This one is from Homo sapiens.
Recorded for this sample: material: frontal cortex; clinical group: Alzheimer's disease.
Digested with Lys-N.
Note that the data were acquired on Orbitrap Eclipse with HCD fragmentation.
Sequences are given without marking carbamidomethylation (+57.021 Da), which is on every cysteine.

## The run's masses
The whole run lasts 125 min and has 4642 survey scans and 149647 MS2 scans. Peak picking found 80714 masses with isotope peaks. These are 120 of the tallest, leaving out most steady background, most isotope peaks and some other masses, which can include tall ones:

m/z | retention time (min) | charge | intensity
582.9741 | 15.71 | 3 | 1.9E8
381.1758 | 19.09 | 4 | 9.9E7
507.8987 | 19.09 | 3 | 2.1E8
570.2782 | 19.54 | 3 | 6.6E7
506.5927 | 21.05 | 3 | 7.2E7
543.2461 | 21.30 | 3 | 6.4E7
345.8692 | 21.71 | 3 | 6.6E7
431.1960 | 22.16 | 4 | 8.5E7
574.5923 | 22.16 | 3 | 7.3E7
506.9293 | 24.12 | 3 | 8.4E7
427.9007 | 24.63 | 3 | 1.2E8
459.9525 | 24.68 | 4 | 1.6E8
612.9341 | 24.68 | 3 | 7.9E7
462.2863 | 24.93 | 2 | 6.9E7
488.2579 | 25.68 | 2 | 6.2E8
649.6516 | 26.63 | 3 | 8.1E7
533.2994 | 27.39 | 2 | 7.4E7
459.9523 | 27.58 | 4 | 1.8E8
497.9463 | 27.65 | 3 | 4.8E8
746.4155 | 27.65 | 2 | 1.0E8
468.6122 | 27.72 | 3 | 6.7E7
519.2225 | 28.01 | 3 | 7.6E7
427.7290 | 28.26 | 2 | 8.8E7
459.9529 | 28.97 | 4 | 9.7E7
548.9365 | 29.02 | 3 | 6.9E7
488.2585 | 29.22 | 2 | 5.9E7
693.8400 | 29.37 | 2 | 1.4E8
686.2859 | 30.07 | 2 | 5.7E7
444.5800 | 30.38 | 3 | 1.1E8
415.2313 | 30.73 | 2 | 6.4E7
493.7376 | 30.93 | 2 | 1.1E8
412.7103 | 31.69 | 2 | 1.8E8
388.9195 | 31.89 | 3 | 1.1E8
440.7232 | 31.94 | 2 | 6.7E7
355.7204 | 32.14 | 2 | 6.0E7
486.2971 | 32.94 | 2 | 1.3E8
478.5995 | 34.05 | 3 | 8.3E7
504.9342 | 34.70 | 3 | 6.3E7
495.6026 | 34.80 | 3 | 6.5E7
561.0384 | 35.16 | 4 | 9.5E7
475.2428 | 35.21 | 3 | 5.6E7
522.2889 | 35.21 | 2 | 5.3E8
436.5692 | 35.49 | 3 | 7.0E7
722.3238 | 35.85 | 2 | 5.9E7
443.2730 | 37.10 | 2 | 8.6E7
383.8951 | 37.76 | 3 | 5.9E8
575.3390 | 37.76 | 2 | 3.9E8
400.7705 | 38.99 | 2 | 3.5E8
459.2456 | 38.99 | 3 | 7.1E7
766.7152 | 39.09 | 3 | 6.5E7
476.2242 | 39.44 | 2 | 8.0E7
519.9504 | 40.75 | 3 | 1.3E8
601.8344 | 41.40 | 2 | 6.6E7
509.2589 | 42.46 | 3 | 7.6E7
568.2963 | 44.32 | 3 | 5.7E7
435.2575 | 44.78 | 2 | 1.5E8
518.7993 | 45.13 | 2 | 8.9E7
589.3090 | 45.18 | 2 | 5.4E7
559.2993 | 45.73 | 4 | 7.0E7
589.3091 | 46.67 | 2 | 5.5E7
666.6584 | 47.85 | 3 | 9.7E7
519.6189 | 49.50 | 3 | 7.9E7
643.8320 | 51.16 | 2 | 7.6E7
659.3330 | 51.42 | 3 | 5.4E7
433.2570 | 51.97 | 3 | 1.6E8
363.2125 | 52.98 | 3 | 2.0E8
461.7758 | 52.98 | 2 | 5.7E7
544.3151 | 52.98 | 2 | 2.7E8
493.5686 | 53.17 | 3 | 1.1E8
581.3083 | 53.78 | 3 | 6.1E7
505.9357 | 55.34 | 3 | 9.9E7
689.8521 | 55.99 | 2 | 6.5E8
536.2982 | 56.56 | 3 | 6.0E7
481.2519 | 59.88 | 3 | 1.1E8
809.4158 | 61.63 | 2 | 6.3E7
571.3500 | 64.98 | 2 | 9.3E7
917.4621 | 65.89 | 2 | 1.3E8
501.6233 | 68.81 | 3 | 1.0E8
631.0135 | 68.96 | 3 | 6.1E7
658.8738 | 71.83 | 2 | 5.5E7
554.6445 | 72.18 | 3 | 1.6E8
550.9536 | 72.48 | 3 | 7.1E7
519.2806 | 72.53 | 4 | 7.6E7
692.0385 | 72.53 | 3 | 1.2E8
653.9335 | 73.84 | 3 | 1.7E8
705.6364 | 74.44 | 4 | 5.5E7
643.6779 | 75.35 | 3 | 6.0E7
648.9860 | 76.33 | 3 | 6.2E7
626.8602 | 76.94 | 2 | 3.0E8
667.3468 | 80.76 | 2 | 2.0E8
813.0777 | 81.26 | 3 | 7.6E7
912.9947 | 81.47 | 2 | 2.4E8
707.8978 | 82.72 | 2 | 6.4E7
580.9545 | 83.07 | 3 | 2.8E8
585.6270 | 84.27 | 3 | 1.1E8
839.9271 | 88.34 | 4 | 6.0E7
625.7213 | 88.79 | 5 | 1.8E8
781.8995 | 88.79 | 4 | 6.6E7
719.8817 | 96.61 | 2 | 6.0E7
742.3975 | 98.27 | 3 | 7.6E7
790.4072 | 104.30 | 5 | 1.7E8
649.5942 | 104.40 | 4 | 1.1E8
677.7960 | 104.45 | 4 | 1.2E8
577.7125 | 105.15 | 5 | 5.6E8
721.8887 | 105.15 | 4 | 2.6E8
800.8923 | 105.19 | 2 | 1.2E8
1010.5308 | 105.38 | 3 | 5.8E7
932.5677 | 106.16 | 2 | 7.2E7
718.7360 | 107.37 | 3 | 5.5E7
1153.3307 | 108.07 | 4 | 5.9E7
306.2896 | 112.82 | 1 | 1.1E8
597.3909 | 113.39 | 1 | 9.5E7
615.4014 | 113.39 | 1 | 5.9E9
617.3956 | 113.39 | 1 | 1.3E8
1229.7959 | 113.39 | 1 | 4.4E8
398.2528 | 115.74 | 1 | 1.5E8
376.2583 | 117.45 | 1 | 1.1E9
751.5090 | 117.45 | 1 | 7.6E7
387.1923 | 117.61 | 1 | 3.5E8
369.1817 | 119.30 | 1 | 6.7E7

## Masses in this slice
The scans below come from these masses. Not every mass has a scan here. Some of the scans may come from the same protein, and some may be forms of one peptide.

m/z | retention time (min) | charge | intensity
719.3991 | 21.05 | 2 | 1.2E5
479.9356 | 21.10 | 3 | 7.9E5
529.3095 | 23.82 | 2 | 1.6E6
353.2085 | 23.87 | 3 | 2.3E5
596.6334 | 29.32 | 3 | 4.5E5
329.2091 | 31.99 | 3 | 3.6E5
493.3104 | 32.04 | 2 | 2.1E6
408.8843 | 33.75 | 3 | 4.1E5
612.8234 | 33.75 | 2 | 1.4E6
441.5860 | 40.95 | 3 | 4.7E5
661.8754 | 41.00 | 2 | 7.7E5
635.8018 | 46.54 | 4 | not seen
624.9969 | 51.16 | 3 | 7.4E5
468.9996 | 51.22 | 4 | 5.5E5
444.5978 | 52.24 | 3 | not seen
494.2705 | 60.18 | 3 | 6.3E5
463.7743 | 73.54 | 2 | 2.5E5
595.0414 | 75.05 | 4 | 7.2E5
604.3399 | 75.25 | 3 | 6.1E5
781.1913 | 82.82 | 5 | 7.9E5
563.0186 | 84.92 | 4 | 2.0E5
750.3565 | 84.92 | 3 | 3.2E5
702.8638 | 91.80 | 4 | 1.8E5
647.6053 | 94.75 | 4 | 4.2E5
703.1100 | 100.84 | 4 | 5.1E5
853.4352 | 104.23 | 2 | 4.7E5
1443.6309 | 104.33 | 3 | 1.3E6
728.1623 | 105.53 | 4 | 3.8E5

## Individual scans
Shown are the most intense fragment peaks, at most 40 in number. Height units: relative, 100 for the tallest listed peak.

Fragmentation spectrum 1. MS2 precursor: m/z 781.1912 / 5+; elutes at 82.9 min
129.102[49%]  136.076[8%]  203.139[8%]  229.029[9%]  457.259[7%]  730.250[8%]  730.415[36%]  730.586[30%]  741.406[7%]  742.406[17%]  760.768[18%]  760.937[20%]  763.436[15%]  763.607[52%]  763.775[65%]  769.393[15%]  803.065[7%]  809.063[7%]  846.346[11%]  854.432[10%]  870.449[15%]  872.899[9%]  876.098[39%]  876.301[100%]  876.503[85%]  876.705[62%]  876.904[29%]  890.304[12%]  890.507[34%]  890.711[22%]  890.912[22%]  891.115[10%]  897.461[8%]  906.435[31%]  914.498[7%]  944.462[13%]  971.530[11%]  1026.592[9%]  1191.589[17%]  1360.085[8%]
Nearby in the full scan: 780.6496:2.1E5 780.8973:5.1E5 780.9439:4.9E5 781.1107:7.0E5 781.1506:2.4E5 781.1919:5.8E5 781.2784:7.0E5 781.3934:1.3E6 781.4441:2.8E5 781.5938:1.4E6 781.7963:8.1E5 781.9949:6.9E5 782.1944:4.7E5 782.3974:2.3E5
Interpretation: KKDNVAGVTLPVFEHYHEGTDSYELTGLARGGEQLA
Estimated confidence: 60%
From: V-type proton ATPase subunit D (ATP6V1D, Q9Y5K8), if the peptide is right
Fragment annotation:
129.102[49%] [b2(2+)]  136.076[8%] [Y immonium]  203.139[8%] [y2]  229.029[9%] [none]  457.259[7%] [b9(2+)]  730.250[8%] [none]  730.415[36%] [none]  730.586[30%] [none]  741.406[7%] [b14-NH3(2+)]  742.406[17%] [none]  760.768[18%] [none]  760.937[20%] [none]  763.436[15%] [none]  763.607[52%] [none]  763.775[65%] [none]  769.393[15%] [none]  803.065[7%] [none]  809.063[7%] [b22(3+)]  846.346[11%] [none]  854.432[10%] [none]  870.449[15%] [none]  872.899[9%] [none]  876.098[39%] [none]  876.301[100%] [none]  876.503[85%] [none]  876.705[62%] [none]  876.904[29%] [none]  890.304[12%] [none]  890.507[34%] [none]  890.711[22%] [none]  890.912[22%] [none]  891.115[10%] [none]  897.461[8%] [none]  906.435[31%] [b24(3+)]  914.498[7%] [y9]  944.462[13%] [none]  971.530[11%] [y10]  1026.592[9%] [b10]  1191.589[17%] [none]  1360.085[8%] [none]

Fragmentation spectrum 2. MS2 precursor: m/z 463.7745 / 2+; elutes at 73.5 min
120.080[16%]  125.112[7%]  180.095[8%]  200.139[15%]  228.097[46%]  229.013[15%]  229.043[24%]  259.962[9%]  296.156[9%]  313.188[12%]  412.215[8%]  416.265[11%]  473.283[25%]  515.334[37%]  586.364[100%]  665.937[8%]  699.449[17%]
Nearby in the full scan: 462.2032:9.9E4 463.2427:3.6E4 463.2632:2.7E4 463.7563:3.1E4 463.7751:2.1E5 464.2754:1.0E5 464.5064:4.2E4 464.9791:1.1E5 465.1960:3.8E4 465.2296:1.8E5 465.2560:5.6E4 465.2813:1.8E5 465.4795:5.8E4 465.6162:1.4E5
Interpretation: [+42.0106]-ANIAVQRI
Estimated confidence: 99%
From: Ubiquitin-conjugating enzyme E2 K (UBE2K, P61086)
Fragment annotation:
120.080[16%] [none]  125.112[7%] [none]  180.095[8%] [none]  200.139[15%] [none]  228.097[46%] [b2]  229.013[15%] [none]  229.043[24%] [none]  259.962[9%] [none]  296.156[9%] [none]  313.188[12%] [a3]  412.215[8%] [b4]  416.265[11%] [y3]  473.283[25%] [none]  515.334[37%] [y4]  586.364[100%] [y5]  665.937[8%] [none]  699.449[17%] [y6]

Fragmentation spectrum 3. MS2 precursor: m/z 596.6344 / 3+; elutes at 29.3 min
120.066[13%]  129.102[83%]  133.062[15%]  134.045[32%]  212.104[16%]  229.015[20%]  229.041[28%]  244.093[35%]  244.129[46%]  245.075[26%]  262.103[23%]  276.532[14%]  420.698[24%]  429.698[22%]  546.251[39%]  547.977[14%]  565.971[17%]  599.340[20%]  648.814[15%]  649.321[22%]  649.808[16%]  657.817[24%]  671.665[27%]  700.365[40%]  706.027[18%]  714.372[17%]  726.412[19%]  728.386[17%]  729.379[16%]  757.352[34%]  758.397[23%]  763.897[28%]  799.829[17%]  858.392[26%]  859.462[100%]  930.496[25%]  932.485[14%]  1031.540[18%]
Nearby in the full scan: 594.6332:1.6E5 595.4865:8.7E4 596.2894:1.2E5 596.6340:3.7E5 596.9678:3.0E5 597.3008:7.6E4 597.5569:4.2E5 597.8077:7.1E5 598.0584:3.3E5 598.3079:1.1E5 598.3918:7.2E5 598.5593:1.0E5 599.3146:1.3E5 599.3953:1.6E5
Interpretation: KDSQSPNTATQRIVQD
Estimated confidence: 99%
From: Transportin-2 (TNPO2, O14787)
Fragment annotation:
120.066[13%] [none]  129.102[83%] [none]  133.062[15%] [none]  134.045[32%] [y1]  212.104[16%] [int(PN)]  229.015[20%] [none]  229.041[28%] [none]  244.093[35%] [y2-H2O]  244.129[46%] [b2]  245.075[26%] [y2-NH3]  262.103[23%] [y2]  276.532[14%] [none]  420.698[24%] [b8-H2O(2+)]  429.698[22%] [b8(2+)]  546.251[39%] [b5]  547.977[14%] [none]  565.971[17%] [none]  599.340[20%] [none]  648.814[15%] [b12-H2O(2+)]  649.321[22%] [b12-H2O(2+) M+1]  649.808[16%] [none]  657.817[24%] [b12(2+)]  671.665[27%] [none]  700.365[40%] [none]  706.027[18%] [none]  714.372[17%] [b13(2+)]  726.412[19%] [none]  728.386[17%] [none]  729.379[16%] [y13(2+)]  757.352[34%] [b7]  758.397[23%] [none]  763.897[28%] [b14(2+)]  799.829[17%] [none]  858.392[26%] [b8]  859.462[100%] [y7]  930.496[25%] [y8]  932.485[14%] [none]  1031.540[18%] [y9]

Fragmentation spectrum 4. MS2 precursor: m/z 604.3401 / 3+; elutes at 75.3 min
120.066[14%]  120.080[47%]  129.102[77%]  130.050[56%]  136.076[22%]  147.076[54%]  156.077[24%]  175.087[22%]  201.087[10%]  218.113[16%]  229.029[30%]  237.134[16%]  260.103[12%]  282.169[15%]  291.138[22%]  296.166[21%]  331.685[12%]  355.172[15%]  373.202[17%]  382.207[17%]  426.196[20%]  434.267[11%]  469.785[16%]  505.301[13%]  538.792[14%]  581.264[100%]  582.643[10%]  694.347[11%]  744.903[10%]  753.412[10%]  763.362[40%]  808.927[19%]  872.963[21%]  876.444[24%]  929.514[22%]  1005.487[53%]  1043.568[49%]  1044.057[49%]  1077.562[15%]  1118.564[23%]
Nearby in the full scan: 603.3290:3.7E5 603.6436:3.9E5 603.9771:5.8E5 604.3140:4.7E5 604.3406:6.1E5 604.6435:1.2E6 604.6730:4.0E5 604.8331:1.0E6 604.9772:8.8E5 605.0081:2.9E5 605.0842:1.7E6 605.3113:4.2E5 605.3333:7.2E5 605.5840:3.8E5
Interpretation: KVEPHATIAEIKNLFT
Estimated confidence: 90%
From: Very-long-chain enoyl-CoA reductase (TECR, Q9NZ01)
Fragment annotation:
120.066[14%] [y1]  120.080[47%] [F immonium]  129.102[77%] [none]  130.050[56%] [none]  136.076[22%] [none]  147.076[54%] [none]  156.077[24%] [none]  175.087[22%] [none]  201.087[10%] [none]  218.113[16%] [none]  229.029[30%] [none]  237.134[16%] [none]  260.103[12%] [none]  282.169[15%] [none]  291.138[22%] [none]  296.166[21%] [b5(2+)]  331.685[12%] [b6(2+)]  355.172[15%] [none]  373.202[17%] [b7-H2O(2+)]  382.207[17%] [b7(2+)]  426.196[20%] [none]  434.267[11%] [none]  469.785[16%] [none]  505.301[13%] [none]  538.792[14%] [b10(2+)]  581.264[100%] [none]  582.643[10%] [none]  694.347[11%] [none]  744.903[10%] [none]  753.412[10%] [none]  763.362[40%] [none]  808.927[19%] [none]  872.963[21%] [none]  876.444[24%] [none]  929.514[22%] [b9-H2O]  1005.487[53%] [none]  1043.568[49%] [none]  1044.057[49%] [none]  1077.562[15%] [none]  1118.564[23%] [none]
Apparently also in the isolation window: KIYGADDIELLPEAQH, 3+, precursor 604.65. Ions: 156.077: y1; 355.172: y3; 581.264: y5; 694.347: y6; 763.362: b7; 876.444: b8; 1005.487: b9

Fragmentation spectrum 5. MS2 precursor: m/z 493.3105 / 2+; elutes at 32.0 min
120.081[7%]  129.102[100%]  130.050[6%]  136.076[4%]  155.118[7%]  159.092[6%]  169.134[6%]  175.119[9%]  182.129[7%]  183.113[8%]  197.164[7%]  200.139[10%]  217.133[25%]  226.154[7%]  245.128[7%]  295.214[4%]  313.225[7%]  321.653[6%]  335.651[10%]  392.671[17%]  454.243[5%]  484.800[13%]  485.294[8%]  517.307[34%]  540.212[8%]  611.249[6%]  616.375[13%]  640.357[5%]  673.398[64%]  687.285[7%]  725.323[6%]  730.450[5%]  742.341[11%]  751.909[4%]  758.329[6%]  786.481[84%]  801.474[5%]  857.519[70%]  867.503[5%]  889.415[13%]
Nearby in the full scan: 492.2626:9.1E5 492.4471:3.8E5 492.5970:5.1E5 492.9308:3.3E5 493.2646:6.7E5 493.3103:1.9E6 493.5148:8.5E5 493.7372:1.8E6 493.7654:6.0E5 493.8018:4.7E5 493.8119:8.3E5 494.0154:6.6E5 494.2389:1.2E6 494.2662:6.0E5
Interpretation: KALGVGLATR
Estimated confidence: 99%
From: Myelin P2 protein (PMP2, P02689)
Fragment annotation:
120.081[7%] [none]  129.102[100%] [none]  130.050[6%] [none]  136.076[4%] [none]  155.118[7%] [none]  159.092[6%] [none]  169.134[6%] [none]  175.119[9%] [y1]  182.129[7%] [b2-H2O]  183.113[8%] [b2-NH3]  197.164[7%] [none]  200.139[10%] [b2]  217.133[25%] [none]  226.154[7%] [b5-H2O(2+)]  245.128[7%] [none]  295.214[4%] [b3-H2O]  313.225[7%] [b3]  321.653[6%] [none]  335.651[10%] [none]  392.671[17%] [none]  454.243[5%] [none]  484.800[13%] [parent-NH3(2+)]  485.294[8%] [none]  517.307[34%] [y5]  540.212[8%] [none]  611.249[6%] [none]  616.375[13%] [y6]  640.357[5%] [none]  673.398[64%] [y7]  687.285[7%] [none]  725.323[6%] [none]  730.450[5%] [none]  742.341[11%] [none]  751.909[4%] [none]  758.329[6%] [none]  786.481[84%] [y8]  801.474[5%] [none]  857.519[70%] [y9]  867.503[5%] [none]  889.415[13%] [none]

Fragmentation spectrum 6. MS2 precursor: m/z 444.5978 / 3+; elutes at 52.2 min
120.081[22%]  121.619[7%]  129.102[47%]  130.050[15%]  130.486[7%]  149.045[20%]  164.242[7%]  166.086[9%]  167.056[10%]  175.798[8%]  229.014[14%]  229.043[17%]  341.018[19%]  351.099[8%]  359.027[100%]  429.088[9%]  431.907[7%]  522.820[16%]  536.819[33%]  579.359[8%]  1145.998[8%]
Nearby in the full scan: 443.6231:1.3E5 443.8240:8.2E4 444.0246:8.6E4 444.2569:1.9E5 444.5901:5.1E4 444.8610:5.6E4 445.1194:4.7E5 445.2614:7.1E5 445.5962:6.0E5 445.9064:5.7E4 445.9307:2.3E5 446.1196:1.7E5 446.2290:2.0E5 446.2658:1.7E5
Interpretation: no reliable match

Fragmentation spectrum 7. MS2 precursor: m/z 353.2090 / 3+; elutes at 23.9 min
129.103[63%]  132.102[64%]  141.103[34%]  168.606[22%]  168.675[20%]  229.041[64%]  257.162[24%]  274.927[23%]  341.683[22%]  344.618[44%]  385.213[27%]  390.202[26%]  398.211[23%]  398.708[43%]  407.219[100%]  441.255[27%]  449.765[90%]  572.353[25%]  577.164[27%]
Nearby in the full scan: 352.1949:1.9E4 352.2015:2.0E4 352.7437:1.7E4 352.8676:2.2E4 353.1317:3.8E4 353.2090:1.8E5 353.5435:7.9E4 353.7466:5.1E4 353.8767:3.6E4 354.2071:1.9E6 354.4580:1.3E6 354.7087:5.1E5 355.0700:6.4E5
Interpretation: KGAQTGRNLL
Estimated confidence: 99%
From: V-type proton ATPase subunit D (ATP6V1D, Q9Y5K8)
Fragment annotation:
129.103[63%] [none]  132.102[64%] [y1]  141.103[34%] [none]  168.606[22%] [none]  168.675[20%] [none]  229.041[64%] [none]  257.162[24%] [b3]  274.927[23%] [none]  341.683[22%] [b7-NH3(2+)]  344.618[44%] [none]  385.213[27%] [b4]  390.202[26%] [none]  398.211[23%] [b8-H2O(2+)]  398.708[43%] [b8-NH3(2+)]  407.219[100%] [b8(2+)]  441.255[27%] [int(GRNL)]  449.765[90%] [none]  572.353[25%] [y5]  577.164[27%] [none]

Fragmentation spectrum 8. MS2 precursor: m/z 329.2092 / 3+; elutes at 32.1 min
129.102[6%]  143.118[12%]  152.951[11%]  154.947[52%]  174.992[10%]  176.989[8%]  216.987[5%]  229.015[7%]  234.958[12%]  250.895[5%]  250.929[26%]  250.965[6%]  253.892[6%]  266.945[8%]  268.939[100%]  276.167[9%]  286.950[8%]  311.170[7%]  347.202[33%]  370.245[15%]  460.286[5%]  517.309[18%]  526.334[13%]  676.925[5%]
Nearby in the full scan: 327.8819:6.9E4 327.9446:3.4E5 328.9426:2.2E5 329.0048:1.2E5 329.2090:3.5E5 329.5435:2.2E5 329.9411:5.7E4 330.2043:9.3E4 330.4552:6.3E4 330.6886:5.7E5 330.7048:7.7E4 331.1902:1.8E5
Interpretation: KALGVGLATR
Estimated confidence: 99%
From: Myelin P2 protein (PMP2, P02689)
Fragment annotation:
129.102[6%] [none]  143.118[12%] [none]  152.951[11%] [none]  154.947[52%] [none]  174.992[10%] [none]  176.989[8%] [none]  216.987[5%] [none]  229.015[7%] [none]  234.958[12%] [none]  250.895[5%] [none]  250.929[26%] [none]  250.965[6%] [none]  253.892[6%] [none]  266.945[8%] [none]  268.939[100%] [none]  276.167[9%] [y2]  286.950[8%] [none]  311.170[7%] [none]  347.202[33%] [y3]  370.245[15%] [b4]  460.286[5%] [y4]  517.309[18%] [y5]  526.334[13%] [b6]  676.925[5%] [none]

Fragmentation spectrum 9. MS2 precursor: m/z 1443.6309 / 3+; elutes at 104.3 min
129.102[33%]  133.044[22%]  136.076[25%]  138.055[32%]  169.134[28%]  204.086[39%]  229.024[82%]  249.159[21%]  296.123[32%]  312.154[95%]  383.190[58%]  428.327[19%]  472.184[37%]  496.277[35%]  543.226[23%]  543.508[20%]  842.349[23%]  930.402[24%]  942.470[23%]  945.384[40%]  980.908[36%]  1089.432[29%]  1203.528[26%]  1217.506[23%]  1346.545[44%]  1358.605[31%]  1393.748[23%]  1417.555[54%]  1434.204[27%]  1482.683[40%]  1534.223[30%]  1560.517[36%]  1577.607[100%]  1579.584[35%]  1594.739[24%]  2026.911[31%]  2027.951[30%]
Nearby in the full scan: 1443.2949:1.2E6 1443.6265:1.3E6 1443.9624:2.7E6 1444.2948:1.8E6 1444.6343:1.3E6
Interpretation: KCIYCGFCQEACPVDAIVEGPNFEFSTETHEELLYN via the M+2 peak
Estimated confidence: 90%
From: NADH dehydrogenase [ubiquinone] iron-sulfur protein 8, mitochondrial (NDUFS8, O00217)
Fragment annotation:
129.102[33%] [none]  133.044[22%] [C(cam) immonium]  136.076[25%] [Y immonium]  138.055[32%] [none]  169.134[28%] [none]  204.086[39%] [none]  229.024[82%] [none]  249.159[21%] [none]  296.123[32%] [y2]  312.154[95%] [none]  383.190[58%] [none]  428.327[19%] [none]  472.184[37%] [none]  496.277[35%] [int(PVDAI)]  543.226[23%] [none]  543.508[20%] [none]  842.349[23%] [none]  930.402[24%] [none]  942.470[23%] [none]  945.384[40%] [none]  980.908[36%] [none]  1089.432[29%] [b8]  1203.528[26%] [none]  1217.506[23%] [b9]  1346.545[44%] [b10]  1358.605[31%] [b23(2+)]  1393.748[23%] [none]  1417.555[54%] [b11]  1434.204[27%] [none]  1482.683[40%] [y12]  1534.223[30%] [none]  1560.517[36%] [none]  1577.607[100%] [b12]  1579.584[35%] [none]  1594.739[24%] [none]  2026.911[31%] [y17]  2027.951[30%] [none]

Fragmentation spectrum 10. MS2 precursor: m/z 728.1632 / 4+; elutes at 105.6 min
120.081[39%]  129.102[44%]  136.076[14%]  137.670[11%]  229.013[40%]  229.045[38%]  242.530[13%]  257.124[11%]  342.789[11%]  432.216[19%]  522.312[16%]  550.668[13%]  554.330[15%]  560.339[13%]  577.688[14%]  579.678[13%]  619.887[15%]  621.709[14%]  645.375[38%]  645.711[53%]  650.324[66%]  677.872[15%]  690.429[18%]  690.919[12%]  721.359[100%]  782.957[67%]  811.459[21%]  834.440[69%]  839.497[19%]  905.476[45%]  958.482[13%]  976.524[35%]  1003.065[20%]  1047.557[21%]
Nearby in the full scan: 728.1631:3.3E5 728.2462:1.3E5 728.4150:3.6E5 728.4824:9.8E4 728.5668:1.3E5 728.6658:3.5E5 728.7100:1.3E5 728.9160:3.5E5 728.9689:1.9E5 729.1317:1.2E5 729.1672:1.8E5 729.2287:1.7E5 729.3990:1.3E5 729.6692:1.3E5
Interpretation: GRLDGKVIILTAAAQGIGQAAALAFAREGA
Estimated confidence: 90%
From: Dehydrogenase/reductase SDR family member 6 (BDH2, Q9BUT1)
Fragment annotation:
120.081[39%] [F immonium]  129.102[44%] [none]  136.076[14%] [none]  137.670[11%] [none]  229.013[40%] [none]  229.045[38%] [none]  242.530[13%] [none]  257.124[11%] [int(AQG)]  342.789[11%] [none]  432.216[19%] [y4]  522.312[16%] [b16(3+)]  550.668[13%] [none]  554.330[15%] [none]  560.339[13%] [none]  577.688[14%] [none]  579.678[13%] [none]  619.887[15%] [none]  621.709[14%] [b19(3+)]  645.375[38%] [b20(3+)]  645.711[53%] [b20(3+) M+1]  650.324[66%] [y6]  677.872[15%] [none]  690.429[18%] [b14(2+)]  690.919[12%] [none]  721.359[100%] [y7]  782.957[67%] [b16(2+)]  811.459[21%] [none]  834.440[69%] [y8]  839.497[19%] [b8]  905.476[45%] [y9]  958.482[13%] [none]  976.524[35%] [y10]  1003.065[20%] [b21(2+)]  1047.557[21%] [y11]

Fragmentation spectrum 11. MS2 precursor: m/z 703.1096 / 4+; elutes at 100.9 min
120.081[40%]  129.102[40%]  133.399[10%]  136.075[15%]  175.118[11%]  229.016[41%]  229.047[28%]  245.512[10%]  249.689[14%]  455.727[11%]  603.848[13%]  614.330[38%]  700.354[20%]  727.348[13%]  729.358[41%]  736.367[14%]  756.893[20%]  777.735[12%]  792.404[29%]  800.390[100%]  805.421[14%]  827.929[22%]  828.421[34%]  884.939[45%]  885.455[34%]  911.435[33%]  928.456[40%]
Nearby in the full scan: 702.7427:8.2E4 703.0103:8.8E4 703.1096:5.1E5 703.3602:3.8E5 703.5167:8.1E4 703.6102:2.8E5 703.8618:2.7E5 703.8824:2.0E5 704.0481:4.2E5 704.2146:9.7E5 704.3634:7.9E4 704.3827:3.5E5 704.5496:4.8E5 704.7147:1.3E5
Interpretation: KLLNN[+0.9840]GDKWEAEIAANIQADYLYR
Estimated confidence: 70%
Could also be: KLLN[+0.9840]NGDKWEAEIAANIQADYLYR (15%)
From: NADH dehydrogenase [ubiquinone] iron-sulfur protein 8, mitochondrial (NDUFS8, O00217)
Fragment annotation (top candidate):
120.081[40%] [none]  129.102[40%] [none]  133.399[10%] [none]  136.075[15%] [Y immonium]  175.118[11%] [y1]  229.016[41%] [none]  229.047[28%] [none]  245.512[10%] [none]  249.689[14%] [none]  455.727[11%] [y7-H2O(2+)]  603.848[13%] [none]  614.330[38%] [y4]  700.354[20%] [b12(2+)]  727.348[13%] [none]  729.358[41%] [y5]  736.367[14%] [none]  756.893[20%] [b13(2+)]  777.735[12%] [none]  792.404[29%] [b14(2+)]  800.390[100%] [y6]  805.421[14%] [none]  827.929[22%] [b15(2+)]  828.421[34%] [none]  884.939[45%] [b16(2+)]  885.455[34%] [none]  911.435[33%] [y7-NH3]  928.456[40%] [y7]

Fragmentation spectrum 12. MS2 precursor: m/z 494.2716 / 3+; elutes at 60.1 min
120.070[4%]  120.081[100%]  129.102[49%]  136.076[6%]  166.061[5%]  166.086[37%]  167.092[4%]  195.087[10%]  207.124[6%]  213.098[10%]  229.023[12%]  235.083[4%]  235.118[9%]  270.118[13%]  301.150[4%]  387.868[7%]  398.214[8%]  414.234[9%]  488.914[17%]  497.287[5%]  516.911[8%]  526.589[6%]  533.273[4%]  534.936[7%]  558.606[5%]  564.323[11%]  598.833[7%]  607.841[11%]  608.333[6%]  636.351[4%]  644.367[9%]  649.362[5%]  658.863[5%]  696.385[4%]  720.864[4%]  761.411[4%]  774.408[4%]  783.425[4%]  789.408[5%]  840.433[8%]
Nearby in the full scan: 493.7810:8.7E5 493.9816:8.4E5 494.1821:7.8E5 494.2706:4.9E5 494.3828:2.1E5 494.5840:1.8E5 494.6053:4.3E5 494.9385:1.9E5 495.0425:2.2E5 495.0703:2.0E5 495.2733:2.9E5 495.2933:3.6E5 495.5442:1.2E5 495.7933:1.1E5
Interpretation: KGDIITIRTESTF
Estimated confidence: 90%
From: Myelin P2 protein (PMP2, P02689)
Fragment annotation:
120.070[4%] [none]  120.081[100%] [F immonium]  129.102[49%] [none]  136.076[6%] [none]  166.061[5%] [none]  166.086[37%] [y1]  167.092[4%] [none]  195.087[10%] [none]  207.124[6%] [none]  213.098[10%] [none]  229.023[12%] [none]  235.083[4%] [none]  235.118[9%] [none]  270.118[13%] [none]  301.150[4%] [b3]  387.868[7%] [none]  398.214[8%] [none]  414.234[9%] [b4]  488.914[17%] [none]  497.287[5%] [none]  516.911[8%] [none]  526.589[6%] [none]  533.273[4%] [none]  534.936[7%] [none]  558.606[5%] [none]  564.323[11%] [b10(2+)]  598.833[7%] [b11-H2O(2+)]  607.841[11%] [b11(2+)]  608.333[6%] [none]  636.351[4%] [none]  644.367[9%] [none]  649.362[5%] [b12-H2O(2+)]  658.863[5%] [none]  696.385[4%] [none]  720.864[4%] [none]  761.411[4%] [none]  774.408[4%] [none]  783.425[4%] [none]  789.408[5%] [none]  840.433[8%] [none]

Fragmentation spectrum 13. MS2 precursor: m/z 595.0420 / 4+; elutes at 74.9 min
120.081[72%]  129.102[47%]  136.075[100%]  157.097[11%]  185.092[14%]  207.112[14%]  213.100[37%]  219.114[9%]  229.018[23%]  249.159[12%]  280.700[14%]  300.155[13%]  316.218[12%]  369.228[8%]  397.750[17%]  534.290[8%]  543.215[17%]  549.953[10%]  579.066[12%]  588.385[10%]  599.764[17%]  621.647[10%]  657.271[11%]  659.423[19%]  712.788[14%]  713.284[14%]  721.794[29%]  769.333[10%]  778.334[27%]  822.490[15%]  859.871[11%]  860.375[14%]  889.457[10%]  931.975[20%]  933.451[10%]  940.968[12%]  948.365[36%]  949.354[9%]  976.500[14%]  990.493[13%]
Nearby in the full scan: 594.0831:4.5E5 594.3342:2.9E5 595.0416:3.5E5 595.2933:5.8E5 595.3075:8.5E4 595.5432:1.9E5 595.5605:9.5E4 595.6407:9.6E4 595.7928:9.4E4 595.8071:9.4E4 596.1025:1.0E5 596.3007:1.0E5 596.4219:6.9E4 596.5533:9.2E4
Interpretation: KKLAFAYLEDLHSEFDEQHG
Estimated confidence: 99%
From: Vesicle-trafficking protein SEC22b (SEC22B, O75396)
Fragment annotation:
120.081[72%] [F immonium]  129.102[47%] [b2(2+)]  136.075[100%] [Y immonium]  157.097[11%] [none]  185.092[14%] [none]  207.112[14%] [none]  213.100[37%] [y2]  219.114[9%] [int(AF)]  229.018[23%] [none]  249.159[12%] [none]  280.700[14%] [none]  300.155[13%] [none]  316.218[12%] [none]  369.228[8%] [none]  397.750[17%] [none]  534.290[8%] [none]  543.215[17%] [y9(2+)]  549.953[10%] [none]  579.066[12%] [none]  588.385[10%] [b5]  599.764[17%] [y10(2+)]  621.647[10%] [none]  657.271[11%] [y11(2+)]  659.423[19%] [b6]  712.788[14%] [y12-H2O(2+)]  713.284[14%] [y12-NH3(2+)]  721.794[29%] [y12(2+)]  769.333[10%] [y13-H2O(2+)]  778.334[27%] [y13(2+)]  822.490[15%] [b7]  859.871[11%] [y14(2+)]  860.375[14%] [y14(2+) M+1]  889.457[10%] [none]  931.975[20%] [none]  933.451[10%] [none]  940.968[12%] [none]  948.365[36%] [y8]  949.354[9%] [none]  976.500[14%] [none]  990.493[13%] [none]

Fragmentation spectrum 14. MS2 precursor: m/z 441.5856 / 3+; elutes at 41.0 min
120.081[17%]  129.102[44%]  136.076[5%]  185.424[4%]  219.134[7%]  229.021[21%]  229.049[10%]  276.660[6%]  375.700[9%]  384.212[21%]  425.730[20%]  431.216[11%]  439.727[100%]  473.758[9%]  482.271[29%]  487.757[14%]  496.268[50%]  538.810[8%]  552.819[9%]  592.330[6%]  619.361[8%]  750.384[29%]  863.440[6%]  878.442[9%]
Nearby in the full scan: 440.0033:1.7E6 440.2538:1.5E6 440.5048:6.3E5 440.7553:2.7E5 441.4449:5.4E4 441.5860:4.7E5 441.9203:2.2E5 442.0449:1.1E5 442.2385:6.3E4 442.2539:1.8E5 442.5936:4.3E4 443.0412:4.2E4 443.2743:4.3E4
Interpretation: KLNEQHQLILS
Estimated confidence: 90%
From: Stromal membrane-associated protein 1 (SMAP1, Q8IYB5)
Fragment annotation:
120.081[17%] [none]  129.102[44%] [none]  136.076[5%] [none]  185.424[4%] [none]  219.134[7%] [y2]  229.021[21%] [none]  229.049[10%] [none]  276.660[6%] [none]  375.700[9%] [b6(2+)]  384.212[21%] [none]  425.730[20%] [none]  431.216[11%] [b7-NH3(2+)]  439.727[100%] [b7(2+)]  473.758[9%] [none]  482.271[29%] [none]  487.757[14%] [b8-NH3(2+)]  496.268[50%] [b8(2+)]  538.810[8%] [none]  552.819[9%] [b9(2+)]  592.330[6%] [none]  619.361[8%] [none]  750.384[29%] [b6]  863.440[6%] [none]  878.442[9%] [b7]

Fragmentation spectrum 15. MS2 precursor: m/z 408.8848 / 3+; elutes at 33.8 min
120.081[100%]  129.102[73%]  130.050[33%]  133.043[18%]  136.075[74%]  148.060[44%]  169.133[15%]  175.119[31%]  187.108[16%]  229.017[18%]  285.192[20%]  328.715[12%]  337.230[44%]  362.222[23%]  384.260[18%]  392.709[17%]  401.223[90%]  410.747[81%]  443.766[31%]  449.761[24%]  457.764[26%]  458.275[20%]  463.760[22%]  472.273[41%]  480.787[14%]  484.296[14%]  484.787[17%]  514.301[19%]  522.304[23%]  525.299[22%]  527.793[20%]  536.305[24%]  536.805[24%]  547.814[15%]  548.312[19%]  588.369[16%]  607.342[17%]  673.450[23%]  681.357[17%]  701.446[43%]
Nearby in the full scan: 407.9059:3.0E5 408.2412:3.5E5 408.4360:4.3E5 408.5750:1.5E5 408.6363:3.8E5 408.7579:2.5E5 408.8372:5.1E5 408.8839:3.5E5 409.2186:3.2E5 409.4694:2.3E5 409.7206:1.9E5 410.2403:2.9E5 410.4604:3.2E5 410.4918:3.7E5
Interpretation: KGVVCTRIYE
Estimated confidence: 99%
From: Myelin P2 protein (PMP2, P02689)
Fragment annotation:
120.081[100%] [none]  129.102[73%] [none]  130.050[33%] [y1-H2O]  133.043[18%] [C(cam) immonium]  136.075[74%] [Y immonium]  148.060[44%] [y1]  169.133[15%] [none]  175.119[31%] [none]  187.108[16%] [none]  229.017[18%] [none]  285.192[20%] [b3]  328.715[12%] [none]  337.230[44%] [none]  362.222[23%] [none]  384.260[18%] [b4]  392.709[17%] [b7-NH3(2+)]  401.223[90%] [b7(2+)]  410.747[81%] [none]  443.766[31%] [none]  449.761[24%] [none]  457.764[26%] [b8(2+)]  458.275[20%] [none]  463.760[22%] [none]  472.273[41%] [none]  480.787[14%] [none]  484.296[14%] [none]  484.787[17%] [none]  514.301[19%] [none]  522.304[23%] [none]  525.299[22%] [none]  527.793[20%] [none]  536.305[24%] [none]  536.805[24%] [none]  547.814[15%] [none]  548.312[19%] [none]  588.369[16%] [none]  607.342[17%] [none]  673.450[23%] [none]  681.357[17%] [y5]  701.446[43%] [none]

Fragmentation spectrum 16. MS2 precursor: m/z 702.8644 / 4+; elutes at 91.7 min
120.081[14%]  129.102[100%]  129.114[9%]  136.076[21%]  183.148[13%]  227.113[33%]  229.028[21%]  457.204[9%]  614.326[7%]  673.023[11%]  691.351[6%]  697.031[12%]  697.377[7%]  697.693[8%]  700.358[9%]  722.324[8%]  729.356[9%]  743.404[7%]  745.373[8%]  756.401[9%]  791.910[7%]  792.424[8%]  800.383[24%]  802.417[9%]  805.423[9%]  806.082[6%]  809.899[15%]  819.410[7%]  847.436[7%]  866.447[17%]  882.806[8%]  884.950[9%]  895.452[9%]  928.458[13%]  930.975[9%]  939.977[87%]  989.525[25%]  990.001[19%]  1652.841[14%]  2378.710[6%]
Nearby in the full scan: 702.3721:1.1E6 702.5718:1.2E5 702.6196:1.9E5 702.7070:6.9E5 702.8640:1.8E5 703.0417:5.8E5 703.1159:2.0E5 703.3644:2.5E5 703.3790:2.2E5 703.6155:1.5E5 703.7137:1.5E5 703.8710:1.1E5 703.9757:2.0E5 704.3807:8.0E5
Interpretation: KLLNNGDKWEAEIAANIQADYLYR
Estimated confidence: 90%
From: NADH dehydrogenase [ubiquinone] iron-sulfur protein 8, mitochondrial (NDUFS8, O00217)
Fragment annotation:
120.081[14%] [none]  129.102[100%] [none]  129.114[9%] [R immonium]  136.076[21%] [Y immonium]  183.148[13%] [none]  227.113[33%] [none]  229.028[21%] [none]  457.204[9%] [none]  614.326[7%] [y4]  673.023[11%] [none]  691.351[6%] [b12-NH3(2+)]  697.031[12%] [none]  697.377[7%] [none]  697.693[8%] [none]  700.358[9%] [none]  722.324[8%] [none]  729.356[9%] [y5]  743.404[7%] [none]  745.373[8%] [none]  756.401[9%] [b13(2+)]  791.910[7%] [b14(2+)]  792.424[8%] [none]  800.383[24%] [y6]  802.417[9%] [none]  805.423[9%] [none]  806.082[6%] [none]  809.899[15%] [none]  819.410[7%] [none]  847.436[7%] [none]  866.447[17%] [none]  882.806[8%] [none]  884.950[9%] [none]  895.452[9%] [none]  928.458[13%] [y7]  930.975[9%] [none]  939.977[87%] [none]  989.525[25%] [none]  990.001[19%] [none]  1652.841[14%] [none]  2378.710[6%] [none]

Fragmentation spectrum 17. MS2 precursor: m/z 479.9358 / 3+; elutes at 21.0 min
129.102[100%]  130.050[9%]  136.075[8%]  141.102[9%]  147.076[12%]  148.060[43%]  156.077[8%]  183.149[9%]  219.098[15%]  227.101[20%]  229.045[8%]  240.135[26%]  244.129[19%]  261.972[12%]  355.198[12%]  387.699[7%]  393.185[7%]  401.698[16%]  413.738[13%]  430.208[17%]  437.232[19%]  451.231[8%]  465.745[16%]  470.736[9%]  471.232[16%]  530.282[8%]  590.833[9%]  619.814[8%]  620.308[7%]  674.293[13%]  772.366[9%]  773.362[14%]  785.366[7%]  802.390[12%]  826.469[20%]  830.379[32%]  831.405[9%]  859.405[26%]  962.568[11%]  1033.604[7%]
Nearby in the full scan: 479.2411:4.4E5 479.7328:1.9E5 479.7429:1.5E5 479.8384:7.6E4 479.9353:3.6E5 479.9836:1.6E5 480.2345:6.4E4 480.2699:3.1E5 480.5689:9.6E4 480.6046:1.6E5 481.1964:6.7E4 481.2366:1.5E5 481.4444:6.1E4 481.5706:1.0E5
Interpretation: KEPEKPAKPLTAE
Estimated confidence: 99%
From: Stromal membrane-associated protein 1 (SMAP1, Q8IYB5)
Fragment annotation:
129.102[100%] [none]  130.050[9%] [y1-H2O]  136.075[8%] [none]  141.102[9%] [none]  147.076[12%] [none]  148.060[43%] [y1]  156.077[8%] [none]  183.149[9%] [none]  219.098[15%] [y2]  227.101[20%] [none]  229.045[8%] [none]  240.135[26%] [b2-H2O]  244.129[19%] [none]  261.972[12%] [none]  355.198[12%] [b3]  387.699[7%] [none]  393.185[7%] [none]  401.698[16%] [none]  413.738[13%] [y8(2+)]  430.208[17%] [none]  437.232[19%] [none]  451.231[8%] [none]  465.745[16%] [none]  470.736[9%] [none]  471.232[16%] [none]  530.282[8%] [y5]  590.833[9%] [y11(2+)]  619.814[8%] [none]  620.308[7%] [none]  674.293[13%] [none]  772.366[9%] [none]  773.362[14%] [none]  785.366[7%] [none]  802.390[12%] [none]  826.469[20%] [y8]  830.379[32%] [none]  831.405[9%] [none]  859.405[26%] [none]  962.568[11%] [none]  1033.604[7%] [none]

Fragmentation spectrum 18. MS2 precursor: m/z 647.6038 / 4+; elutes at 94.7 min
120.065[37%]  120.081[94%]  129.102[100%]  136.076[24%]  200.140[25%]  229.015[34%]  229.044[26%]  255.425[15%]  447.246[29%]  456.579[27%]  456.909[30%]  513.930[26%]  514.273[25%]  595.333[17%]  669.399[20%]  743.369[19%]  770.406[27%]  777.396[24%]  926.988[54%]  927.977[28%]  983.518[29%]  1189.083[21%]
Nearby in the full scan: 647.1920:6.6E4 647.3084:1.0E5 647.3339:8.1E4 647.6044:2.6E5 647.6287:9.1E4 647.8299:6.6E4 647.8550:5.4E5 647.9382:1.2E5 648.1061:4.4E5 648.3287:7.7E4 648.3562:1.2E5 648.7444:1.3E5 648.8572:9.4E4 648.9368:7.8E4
Against scan 4, the neutral mass is about 776.39 Da heavier. The peaks in common include scan 4's y1. Shifted by that mass, divided by the ion's charge: scan 4's b7(2+) to 770.406 (b13(2+) here), b10(2+) to 926.988 (b16(2+) here).
Interpretation: KLCFLDKVEPHATIAEIKNLFT
Estimated confidence: 90%
From: Very-long-chain enoyl-CoA reductase (TECR, Q9NZ01)
Fragment annotation:
120.065[37%] [y1]  120.081[94%] [F immonium]  129.102[100%] [none]  136.076[24%] [none]  200.140[25%] [none]  229.015[34%] [none]  229.044[26%] [none]  255.425[15%] [none]  447.246[29%] [none]  456.579[27%] [b11(3+)]  456.909[30%] [none]  513.930[26%] [b13(3+)]  514.273[25%] [none]  595.333[17%] [none]  669.399[20%] [none]  743.369[19%] [none]  770.406[27%] [b13(2+)]  777.396[24%] [b6]  926.988[54%] [b16(2+)]  927.977[28%] [none]  983.518[29%] [b17(2+)]  1189.083[21%] [none]

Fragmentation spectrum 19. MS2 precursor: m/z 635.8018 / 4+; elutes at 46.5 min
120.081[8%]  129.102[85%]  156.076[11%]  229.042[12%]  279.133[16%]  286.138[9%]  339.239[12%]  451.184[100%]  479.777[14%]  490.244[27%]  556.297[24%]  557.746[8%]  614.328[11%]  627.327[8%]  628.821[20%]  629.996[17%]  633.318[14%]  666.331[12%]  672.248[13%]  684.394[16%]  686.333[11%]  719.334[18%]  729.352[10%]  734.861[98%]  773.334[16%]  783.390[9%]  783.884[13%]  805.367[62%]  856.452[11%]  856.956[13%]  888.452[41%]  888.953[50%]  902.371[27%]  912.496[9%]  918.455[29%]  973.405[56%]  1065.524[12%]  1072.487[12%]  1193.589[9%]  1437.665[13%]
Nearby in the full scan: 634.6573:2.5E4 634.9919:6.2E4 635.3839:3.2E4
Interpretation: KGDVEEDEAVPDSEQDIKPRFH
Estimated confidence: 90%
From: Transportin-2 (TNPO2, O14787)
Fragment annotation:
120.081[8%] [F immonium]  129.102[85%] [none]  156.076[11%] [y1]  229.042[12%] [none]  279.133[16%] [none]  286.138[9%] [none]  339.239[12%] [none]  451.184[100%] [none]  479.777[14%] [none]  490.244[27%] [y12(3+)]  556.297[24%] [y4]  557.746[8%] [none]  614.328[11%] [none]  627.327[8%] [none]  628.821[20%] [y10(2+)]  629.996[17%] [none]  633.318[14%] [none]  666.331[12%] [none]  672.248[13%] [int(PDSEQD)]  684.394[16%] [y5]  686.333[11%] [y11(2+)]  719.334[18%] [none]  729.352[10%] [none]  734.861[98%] [y12(2+)]  773.334[16%] [b7]  783.390[9%] [none]  783.884[13%] [none]  805.367[62%] [none]  856.452[11%] [none]  856.956[13%] [none]  888.452[41%] [none]  888.953[50%] [none]  902.371[27%] [b8]  912.496[9%] [y7]  918.455[29%] [none]  973.405[56%] [b9]  1065.524[12%] [none]  1072.487[12%] [b10]  1193.589[9%] [none]  1437.665[13%] [none]
Apparently also in the isolation window: KPIKPM[+15.9949]QFLGDEETVR, 3+, precursor 635.34. Ions: 339.239: b3; 633.318: y5; 805.367: y7; 918.455: y8; 1065.524: y9; 1437.665: y12

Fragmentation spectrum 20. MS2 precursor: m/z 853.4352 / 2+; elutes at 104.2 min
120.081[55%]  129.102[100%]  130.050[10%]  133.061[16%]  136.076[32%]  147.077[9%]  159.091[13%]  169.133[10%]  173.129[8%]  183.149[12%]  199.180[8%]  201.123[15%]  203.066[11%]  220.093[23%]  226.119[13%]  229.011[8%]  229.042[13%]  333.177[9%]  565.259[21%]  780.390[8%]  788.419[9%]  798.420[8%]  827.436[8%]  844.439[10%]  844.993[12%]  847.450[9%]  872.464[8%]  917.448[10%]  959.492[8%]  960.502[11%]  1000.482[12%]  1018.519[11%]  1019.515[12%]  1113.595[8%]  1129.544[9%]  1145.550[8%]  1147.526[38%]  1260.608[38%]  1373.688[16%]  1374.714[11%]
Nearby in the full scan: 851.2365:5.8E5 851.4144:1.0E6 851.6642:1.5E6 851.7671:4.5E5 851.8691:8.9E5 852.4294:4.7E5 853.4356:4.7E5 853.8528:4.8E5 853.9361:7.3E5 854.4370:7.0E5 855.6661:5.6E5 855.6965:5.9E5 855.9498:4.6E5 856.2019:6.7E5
Interpretation: KSWDVETATELLLSN
Estimated confidence: 90%
From: Ubiquitin-conjugating enzyme E2 K (UBE2K, P61086)
Fragment annotation:
120.081[55%] [none]  129.102[100%] [none]  130.050[10%] [none]  133.061[16%] [y1]  136.076[32%] [none]  147.077[9%] [none]  159.091[13%] [W immonium]  169.133[10%] [none]  173.129[8%] [none]  183.149[12%] [none]  199.180[8%] [none]  201.123[15%] [none]  203.066[11%] [y2-NH3]  220.093[23%] [y2]  226.119[13%] [none]  229.011[8%] [none]  229.042[13%] [none]  333.177[9%] [y3]  565.259[21%] [b10-H2O(2+)]  780.390[8%] [none]  788.419[9%] [none]  798.420[8%] [none]  827.436[8%] [none]  844.439[10%] [parent-H2O(2+)]  844.993[12%] [none]  847.450[9%] [none]  872.464[8%] [none]  917.448[10%] [none]  959.492[8%] [none]  960.502[11%] [none]  1000.482[12%] [b9-H2O]  1018.519[11%] [none]  1019.515[12%] [none]  1113.595[8%] [none]  1129.544[9%] [none]  1145.550[8%] [none]  1147.526[38%] [b10]  1260.608[38%] [b11]  1373.688[16%] [b12]  1374.714[11%] [none]

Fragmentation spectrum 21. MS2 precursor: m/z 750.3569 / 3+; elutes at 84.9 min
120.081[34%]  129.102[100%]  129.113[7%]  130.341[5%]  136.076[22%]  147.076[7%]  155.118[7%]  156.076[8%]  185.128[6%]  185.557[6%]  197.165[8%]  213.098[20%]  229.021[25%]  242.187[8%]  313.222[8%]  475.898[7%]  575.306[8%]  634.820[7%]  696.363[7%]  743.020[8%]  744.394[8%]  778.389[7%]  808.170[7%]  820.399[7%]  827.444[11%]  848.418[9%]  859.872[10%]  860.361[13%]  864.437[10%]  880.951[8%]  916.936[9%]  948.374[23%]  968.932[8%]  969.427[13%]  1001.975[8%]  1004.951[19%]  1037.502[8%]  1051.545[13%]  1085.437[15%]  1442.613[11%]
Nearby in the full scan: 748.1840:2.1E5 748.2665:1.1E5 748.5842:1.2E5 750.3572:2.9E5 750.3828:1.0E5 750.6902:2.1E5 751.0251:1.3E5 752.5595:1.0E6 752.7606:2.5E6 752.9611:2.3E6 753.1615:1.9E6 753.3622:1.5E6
Compared with scan 13, this peptide measures about 128.09 Da lighter. Shared peaks include that scan's y2, y8 and y14(2+).
Interpretation: KLAFAYLEDLHSEFDEQHG
Estimated confidence: 90%
From: Vesicle-trafficking protein SEC22b (SEC22B, O75396)
Fragment annotation:
120.081[34%] [F immonium]  129.102[100%] [none]  129.113[7%] [none]  130.341[5%] [none]  136.076[22%] [Y immonium]  147.076[7%] [none]  155.118[7%] [none]  156.076[8%] [none]  185.128[6%] [none]  185.557[6%] [none]  197.165[8%] [none]  213.098[20%] [y2]  229.021[25%] [none]  242.187[8%] [b2]  313.222[8%] [b3]  475.898[7%] [none]  575.306[8%] [none]  634.820[7%] [none]  696.363[7%] [none]  743.020[8%] [none]  744.394[8%] [none]  778.389[7%] [none]  808.170[7%] [none]  820.399[7%] [none]  827.444[11%] [none]  848.418[9%] [none]  859.872[10%] [y14(2+)]  860.361[13%] [none]  864.437[10%] [none]  880.951[8%] [none]  916.936[9%] [none]  948.374[23%] [y8]  968.932[8%] [y16(2+)]  969.427[13%] [y16(2+) M+1]  1001.975[8%] [none]  1004.951[19%] [none]  1037.502[8%] [none]  1051.545[13%] [b9]  1085.437[15%] [y9]  1442.613[11%] [none]

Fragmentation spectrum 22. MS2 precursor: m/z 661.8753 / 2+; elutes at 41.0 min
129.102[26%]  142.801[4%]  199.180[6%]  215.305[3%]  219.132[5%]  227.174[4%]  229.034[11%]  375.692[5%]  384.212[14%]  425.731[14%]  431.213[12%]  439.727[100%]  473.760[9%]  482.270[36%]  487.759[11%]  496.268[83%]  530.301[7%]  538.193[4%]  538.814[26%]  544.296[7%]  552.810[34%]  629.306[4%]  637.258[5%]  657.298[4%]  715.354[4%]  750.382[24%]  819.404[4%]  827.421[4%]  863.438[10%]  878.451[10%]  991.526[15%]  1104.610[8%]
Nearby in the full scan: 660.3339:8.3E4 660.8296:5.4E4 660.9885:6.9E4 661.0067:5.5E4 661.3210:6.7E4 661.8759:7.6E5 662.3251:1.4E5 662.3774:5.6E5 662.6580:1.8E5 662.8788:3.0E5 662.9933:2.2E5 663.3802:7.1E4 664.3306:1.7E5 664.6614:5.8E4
The same neutral mass as scan 14, at another charge and at about the same time. The peaks in common include scan 14's b6, b6(2+), b7, b7(2+), b8(2+), b9(2+) and y2.
Interpretation: KLNEQHQLILS
Estimated confidence: 90%
From: Stromal membrane-associated protein 1 (SMAP1, Q8IYB5)
Fragment annotation:
129.102[26%] [none]  142.801[4%] [none]  199.180[6%] [int(LI-CO)]  215.305[3%] [none]  219.132[5%] [y2]  227.174[4%] [int(LI)]  229.034[11%] [none]  375.692[5%] [b6(2+)]  384.212[14%] [none]  425.731[14%] [none]  431.213[12%] [b7-NH3(2+)]  439.727[100%] [b7(2+)]  473.760[9%] [none]  482.270[36%] [none]  487.759[11%] [b8-NH3(2+)]  496.268[83%] [b8(2+)]  530.301[7%] [none]  538.193[4%] [none]  538.814[26%] [none]  544.296[7%] [b9-NH3(2+)]  552.810[34%] [b9(2+)]  629.306[4%] [none]  637.258[5%] [none]  657.298[4%] [none]  715.354[4%] [none]  750.382[24%] [b6]  819.404[4%] [none]  827.421[4%] [none]  863.438[10%] [none]  878.451[10%] [b7]  991.526[15%] [b8]  1104.610[8%] [b9]

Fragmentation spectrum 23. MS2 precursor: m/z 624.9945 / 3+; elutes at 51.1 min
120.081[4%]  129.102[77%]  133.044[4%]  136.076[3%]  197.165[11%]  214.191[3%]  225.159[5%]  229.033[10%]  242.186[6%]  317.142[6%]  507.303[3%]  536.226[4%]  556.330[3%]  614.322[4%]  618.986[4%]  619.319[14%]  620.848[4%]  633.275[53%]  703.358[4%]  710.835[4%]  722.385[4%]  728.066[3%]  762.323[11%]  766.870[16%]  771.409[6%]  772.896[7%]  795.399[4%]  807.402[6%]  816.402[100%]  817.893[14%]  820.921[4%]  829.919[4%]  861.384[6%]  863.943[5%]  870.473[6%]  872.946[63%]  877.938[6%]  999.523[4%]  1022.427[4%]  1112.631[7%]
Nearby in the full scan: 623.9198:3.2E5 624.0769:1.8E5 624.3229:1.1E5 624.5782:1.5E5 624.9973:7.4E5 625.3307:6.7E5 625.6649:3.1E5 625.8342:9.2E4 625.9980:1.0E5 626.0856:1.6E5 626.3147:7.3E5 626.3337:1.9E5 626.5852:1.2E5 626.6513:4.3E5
Interpretation: KIVLRLECVEPNCRS
Estimated confidence: 99%
From: Large ribosomal subunit protein eL42 (RPL36A, P83881) (or a close relative)
Fragment annotation:
120.081[4%] [none]  129.102[77%] [none]  133.044[4%] [C(cam) immonium]  136.076[3%] [none]  197.165[11%] [none]  214.191[3%] [a2]  225.159[5%] [b2-NH3]  229.033[10%] [none]  242.186[6%] [b2]  317.142[6%] [y5(2+)]  507.303[3%] [none]  536.226[4%] [y4]  556.330[3%] [b9(2+)]  614.322[4%] [none]  618.986[4%] [parent-H2O(3+)]  619.319[14%] [parent-NH3(3+)]  620.848[4%] [b10(2+)]  633.275[53%] [y5]  703.358[4%] [none]  710.835[4%] [none]  722.385[4%] [none]  728.066[3%] [none]  762.323[11%] [y6]  766.870[16%] [y12(2+)]  771.409[6%] [none]  772.896[7%] [none]  795.399[4%] [none]  807.402[6%] [y13-H2O(2+)]  816.402[100%] [y13(2+)]  817.893[14%] [none]  820.921[4%] [none]  829.919[4%] [none]  861.384[6%] [y7]  863.943[5%] [y14-H2O(2+)]  870.473[6%] [none]  872.946[63%] [y14(2+)]  877.938[6%] [none]  999.523[4%] [none]  1022.427[4%] [none]  1112.631[7%] [none]

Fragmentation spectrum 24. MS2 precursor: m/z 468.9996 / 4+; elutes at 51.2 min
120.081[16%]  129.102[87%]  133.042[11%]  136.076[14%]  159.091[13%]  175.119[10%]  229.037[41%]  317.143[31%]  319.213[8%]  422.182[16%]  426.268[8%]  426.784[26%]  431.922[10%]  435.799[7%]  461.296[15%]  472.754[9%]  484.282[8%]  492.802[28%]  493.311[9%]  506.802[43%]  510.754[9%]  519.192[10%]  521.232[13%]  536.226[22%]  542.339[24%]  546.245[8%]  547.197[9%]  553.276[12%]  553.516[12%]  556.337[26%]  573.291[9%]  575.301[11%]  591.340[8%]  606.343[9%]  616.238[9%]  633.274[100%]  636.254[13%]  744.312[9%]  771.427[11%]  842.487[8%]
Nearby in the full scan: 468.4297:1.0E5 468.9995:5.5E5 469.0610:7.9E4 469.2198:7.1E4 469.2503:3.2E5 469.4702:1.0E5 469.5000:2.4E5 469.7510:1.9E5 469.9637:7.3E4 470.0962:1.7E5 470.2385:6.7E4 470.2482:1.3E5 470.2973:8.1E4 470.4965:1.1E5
Same neutral mass as scan 23, in a different charge state and at about the same time. Recurring here: that scan's b9(2+), y4, y5 and y5(2+).
Interpretation: KIVLRLECVEPNCRS
Estimated confidence: 90%
From: Large ribosomal subunit protein eL42 (RPL36A, P83881) (or a close relative)
Fragment annotation:
120.081[16%] [none]  129.102[87%] [none]  133.042[11%] [C(cam) immonium]  136.076[14%] [none]  159.091[13%] [none]  175.119[10%] [none]  229.037[41%] [none]  317.143[31%] [y5(2+)]  319.213[8%] [none]  422.182[16%] [y3]  426.268[8%] [none]  426.784[26%] [b7(2+)]  431.922[10%] [none]  435.799[7%] [none]  461.296[15%] [none]  472.754[9%] [none]  484.282[8%] [none]  492.802[28%] [none]  493.311[9%] [none]  506.802[43%] [b8(2+)]  510.754[9%] [none]  519.192[10%] [none]  521.232[13%] [none]  536.226[22%] [y4]  542.339[24%] [none]  546.245[8%] [none]  547.197[9%] [none]  553.276[12%] [none]  553.516[12%] [none]  556.337[26%] [b9(2+)]  573.291[9%] [none]  575.301[11%] [none]  591.340[8%] [none]  606.343[9%] [none]  616.238[9%] [none]  633.274[100%] [y5]  636.254[13%] [none]  744.312[9%] [y6-H2O]  771.427[11%] [none]  842.487[8%] [none]

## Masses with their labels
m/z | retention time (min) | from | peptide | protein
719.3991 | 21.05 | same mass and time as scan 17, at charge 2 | KEPEKPAKPLTAE | SMAP1
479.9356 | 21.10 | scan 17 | KEPEKPAKPLTAE | SMAP1
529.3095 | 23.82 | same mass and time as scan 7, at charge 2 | KGAQTGRNLL | ATP6V1D
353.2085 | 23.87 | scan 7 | KGAQTGRNLL | ATP6V1D
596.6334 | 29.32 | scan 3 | KDSQSPNTATQRIVQD | TNPO2
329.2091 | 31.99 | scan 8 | KALGVGLATR | PMP2
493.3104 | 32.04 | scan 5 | KALGVGLATR | PMP2
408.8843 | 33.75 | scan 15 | KGVVCTRIYE | PMP2
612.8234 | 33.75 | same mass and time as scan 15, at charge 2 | KGVVCTRIYE | PMP2
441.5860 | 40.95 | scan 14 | KLNEQHQLILS | SMAP1
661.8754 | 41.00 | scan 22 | KLNEQHQLILS | SMAP1
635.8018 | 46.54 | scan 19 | KGDVEEDEAVPDSEQDIKPRFH | TNPO2
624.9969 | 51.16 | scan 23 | KIVLRLECVEPNCRS | RPL36A (or a close relative)
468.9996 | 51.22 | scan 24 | KIVLRLECVEPNCRS | RPL36A (or a close relative)
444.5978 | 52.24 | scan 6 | unknown | -
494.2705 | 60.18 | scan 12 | KGDIITIRTESTF | PMP2
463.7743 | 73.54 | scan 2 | [+42.0106]-ANIAVQRI | UBE2K
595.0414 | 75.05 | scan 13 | KKLAFAYLEDLHSEFDEQHG | SEC22B
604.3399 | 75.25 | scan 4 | KVEPHATIAEIKNLFT | TECR
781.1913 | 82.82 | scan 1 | KKDNVAGVTLPVFEHYHEGTDSYELTGLARGGEQLA (uncertain) | ATP6V1D, if the peptide is right
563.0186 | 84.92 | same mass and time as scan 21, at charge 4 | KLAFAYLEDLHSEFDEQHG | SEC22B
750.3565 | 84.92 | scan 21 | KLAFAYLEDLHSEFDEQHG | SEC22B
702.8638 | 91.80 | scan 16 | KLLNNGDKWEAEIAANIQADYLYR | NDUFS8
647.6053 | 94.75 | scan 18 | KLCFLDKVEPHATIAEIKNLFT | TECR
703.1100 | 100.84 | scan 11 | KLLNN[+0.9840]GDKWEAEIAANIQADYLYR (site uncertain) | NDUFS8
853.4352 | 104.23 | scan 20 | KSWDVETATELLLSN | UBE2K
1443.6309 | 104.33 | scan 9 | KCIYCGFCQEACPVDAIVEGPNFEFSTETHEELLYN via the M+2 peak | NDUFS8
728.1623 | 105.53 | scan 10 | GRLDGKVIILTAAAQGIGQAAALAFAREGA | BDH2

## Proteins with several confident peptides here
- Scans 2 and 20: 2 peptides of Ubiquitin-conjugating enzyme E2 K (UBE2K, P61086). These scans cover residues 2-9 and 186-200 of its 200 residues.
- Scans 3 and 19: 2 peptides of Transportin-2 (TNPO2, O14787). These scans cover residues 18-33 and 317-338 of its 897 residues.
- Scans 4 and 18: 2 peptides of Very-long-chain enoyl-CoA reductase (TECR, Q9NZ01). These scans cover residues 16-37 of its 308 residues.
- Scans 5, 8, 12 and 15: 3 peptides of Myelin P2 protein (PMP2, P02689). These scans cover residues 22-31, 46-58 and 121-130 of its 132 residues.
- Scans 9, 11 and 16: 2 peptides of NADH dehydrogenase [ubiquinone] iron-sulfur protein 8, mitochondrial (NDUFS8, O00217). These scans cover residues 149-184 and 187-210 of its 210 residues.
- Scans 13 and 21: 2 peptides of Vesicle-trafficking protein SEC22b (SEC22B, O75396). These scans cover residues 81-100 of its 215 residues.
- Scans 14, 17 and 22: 2 peptides of Stromal membrane-associated protein 1 (SMAP1, Q8IYB5). These scans cover residues 12-22 and 179-191 of its 467 residues.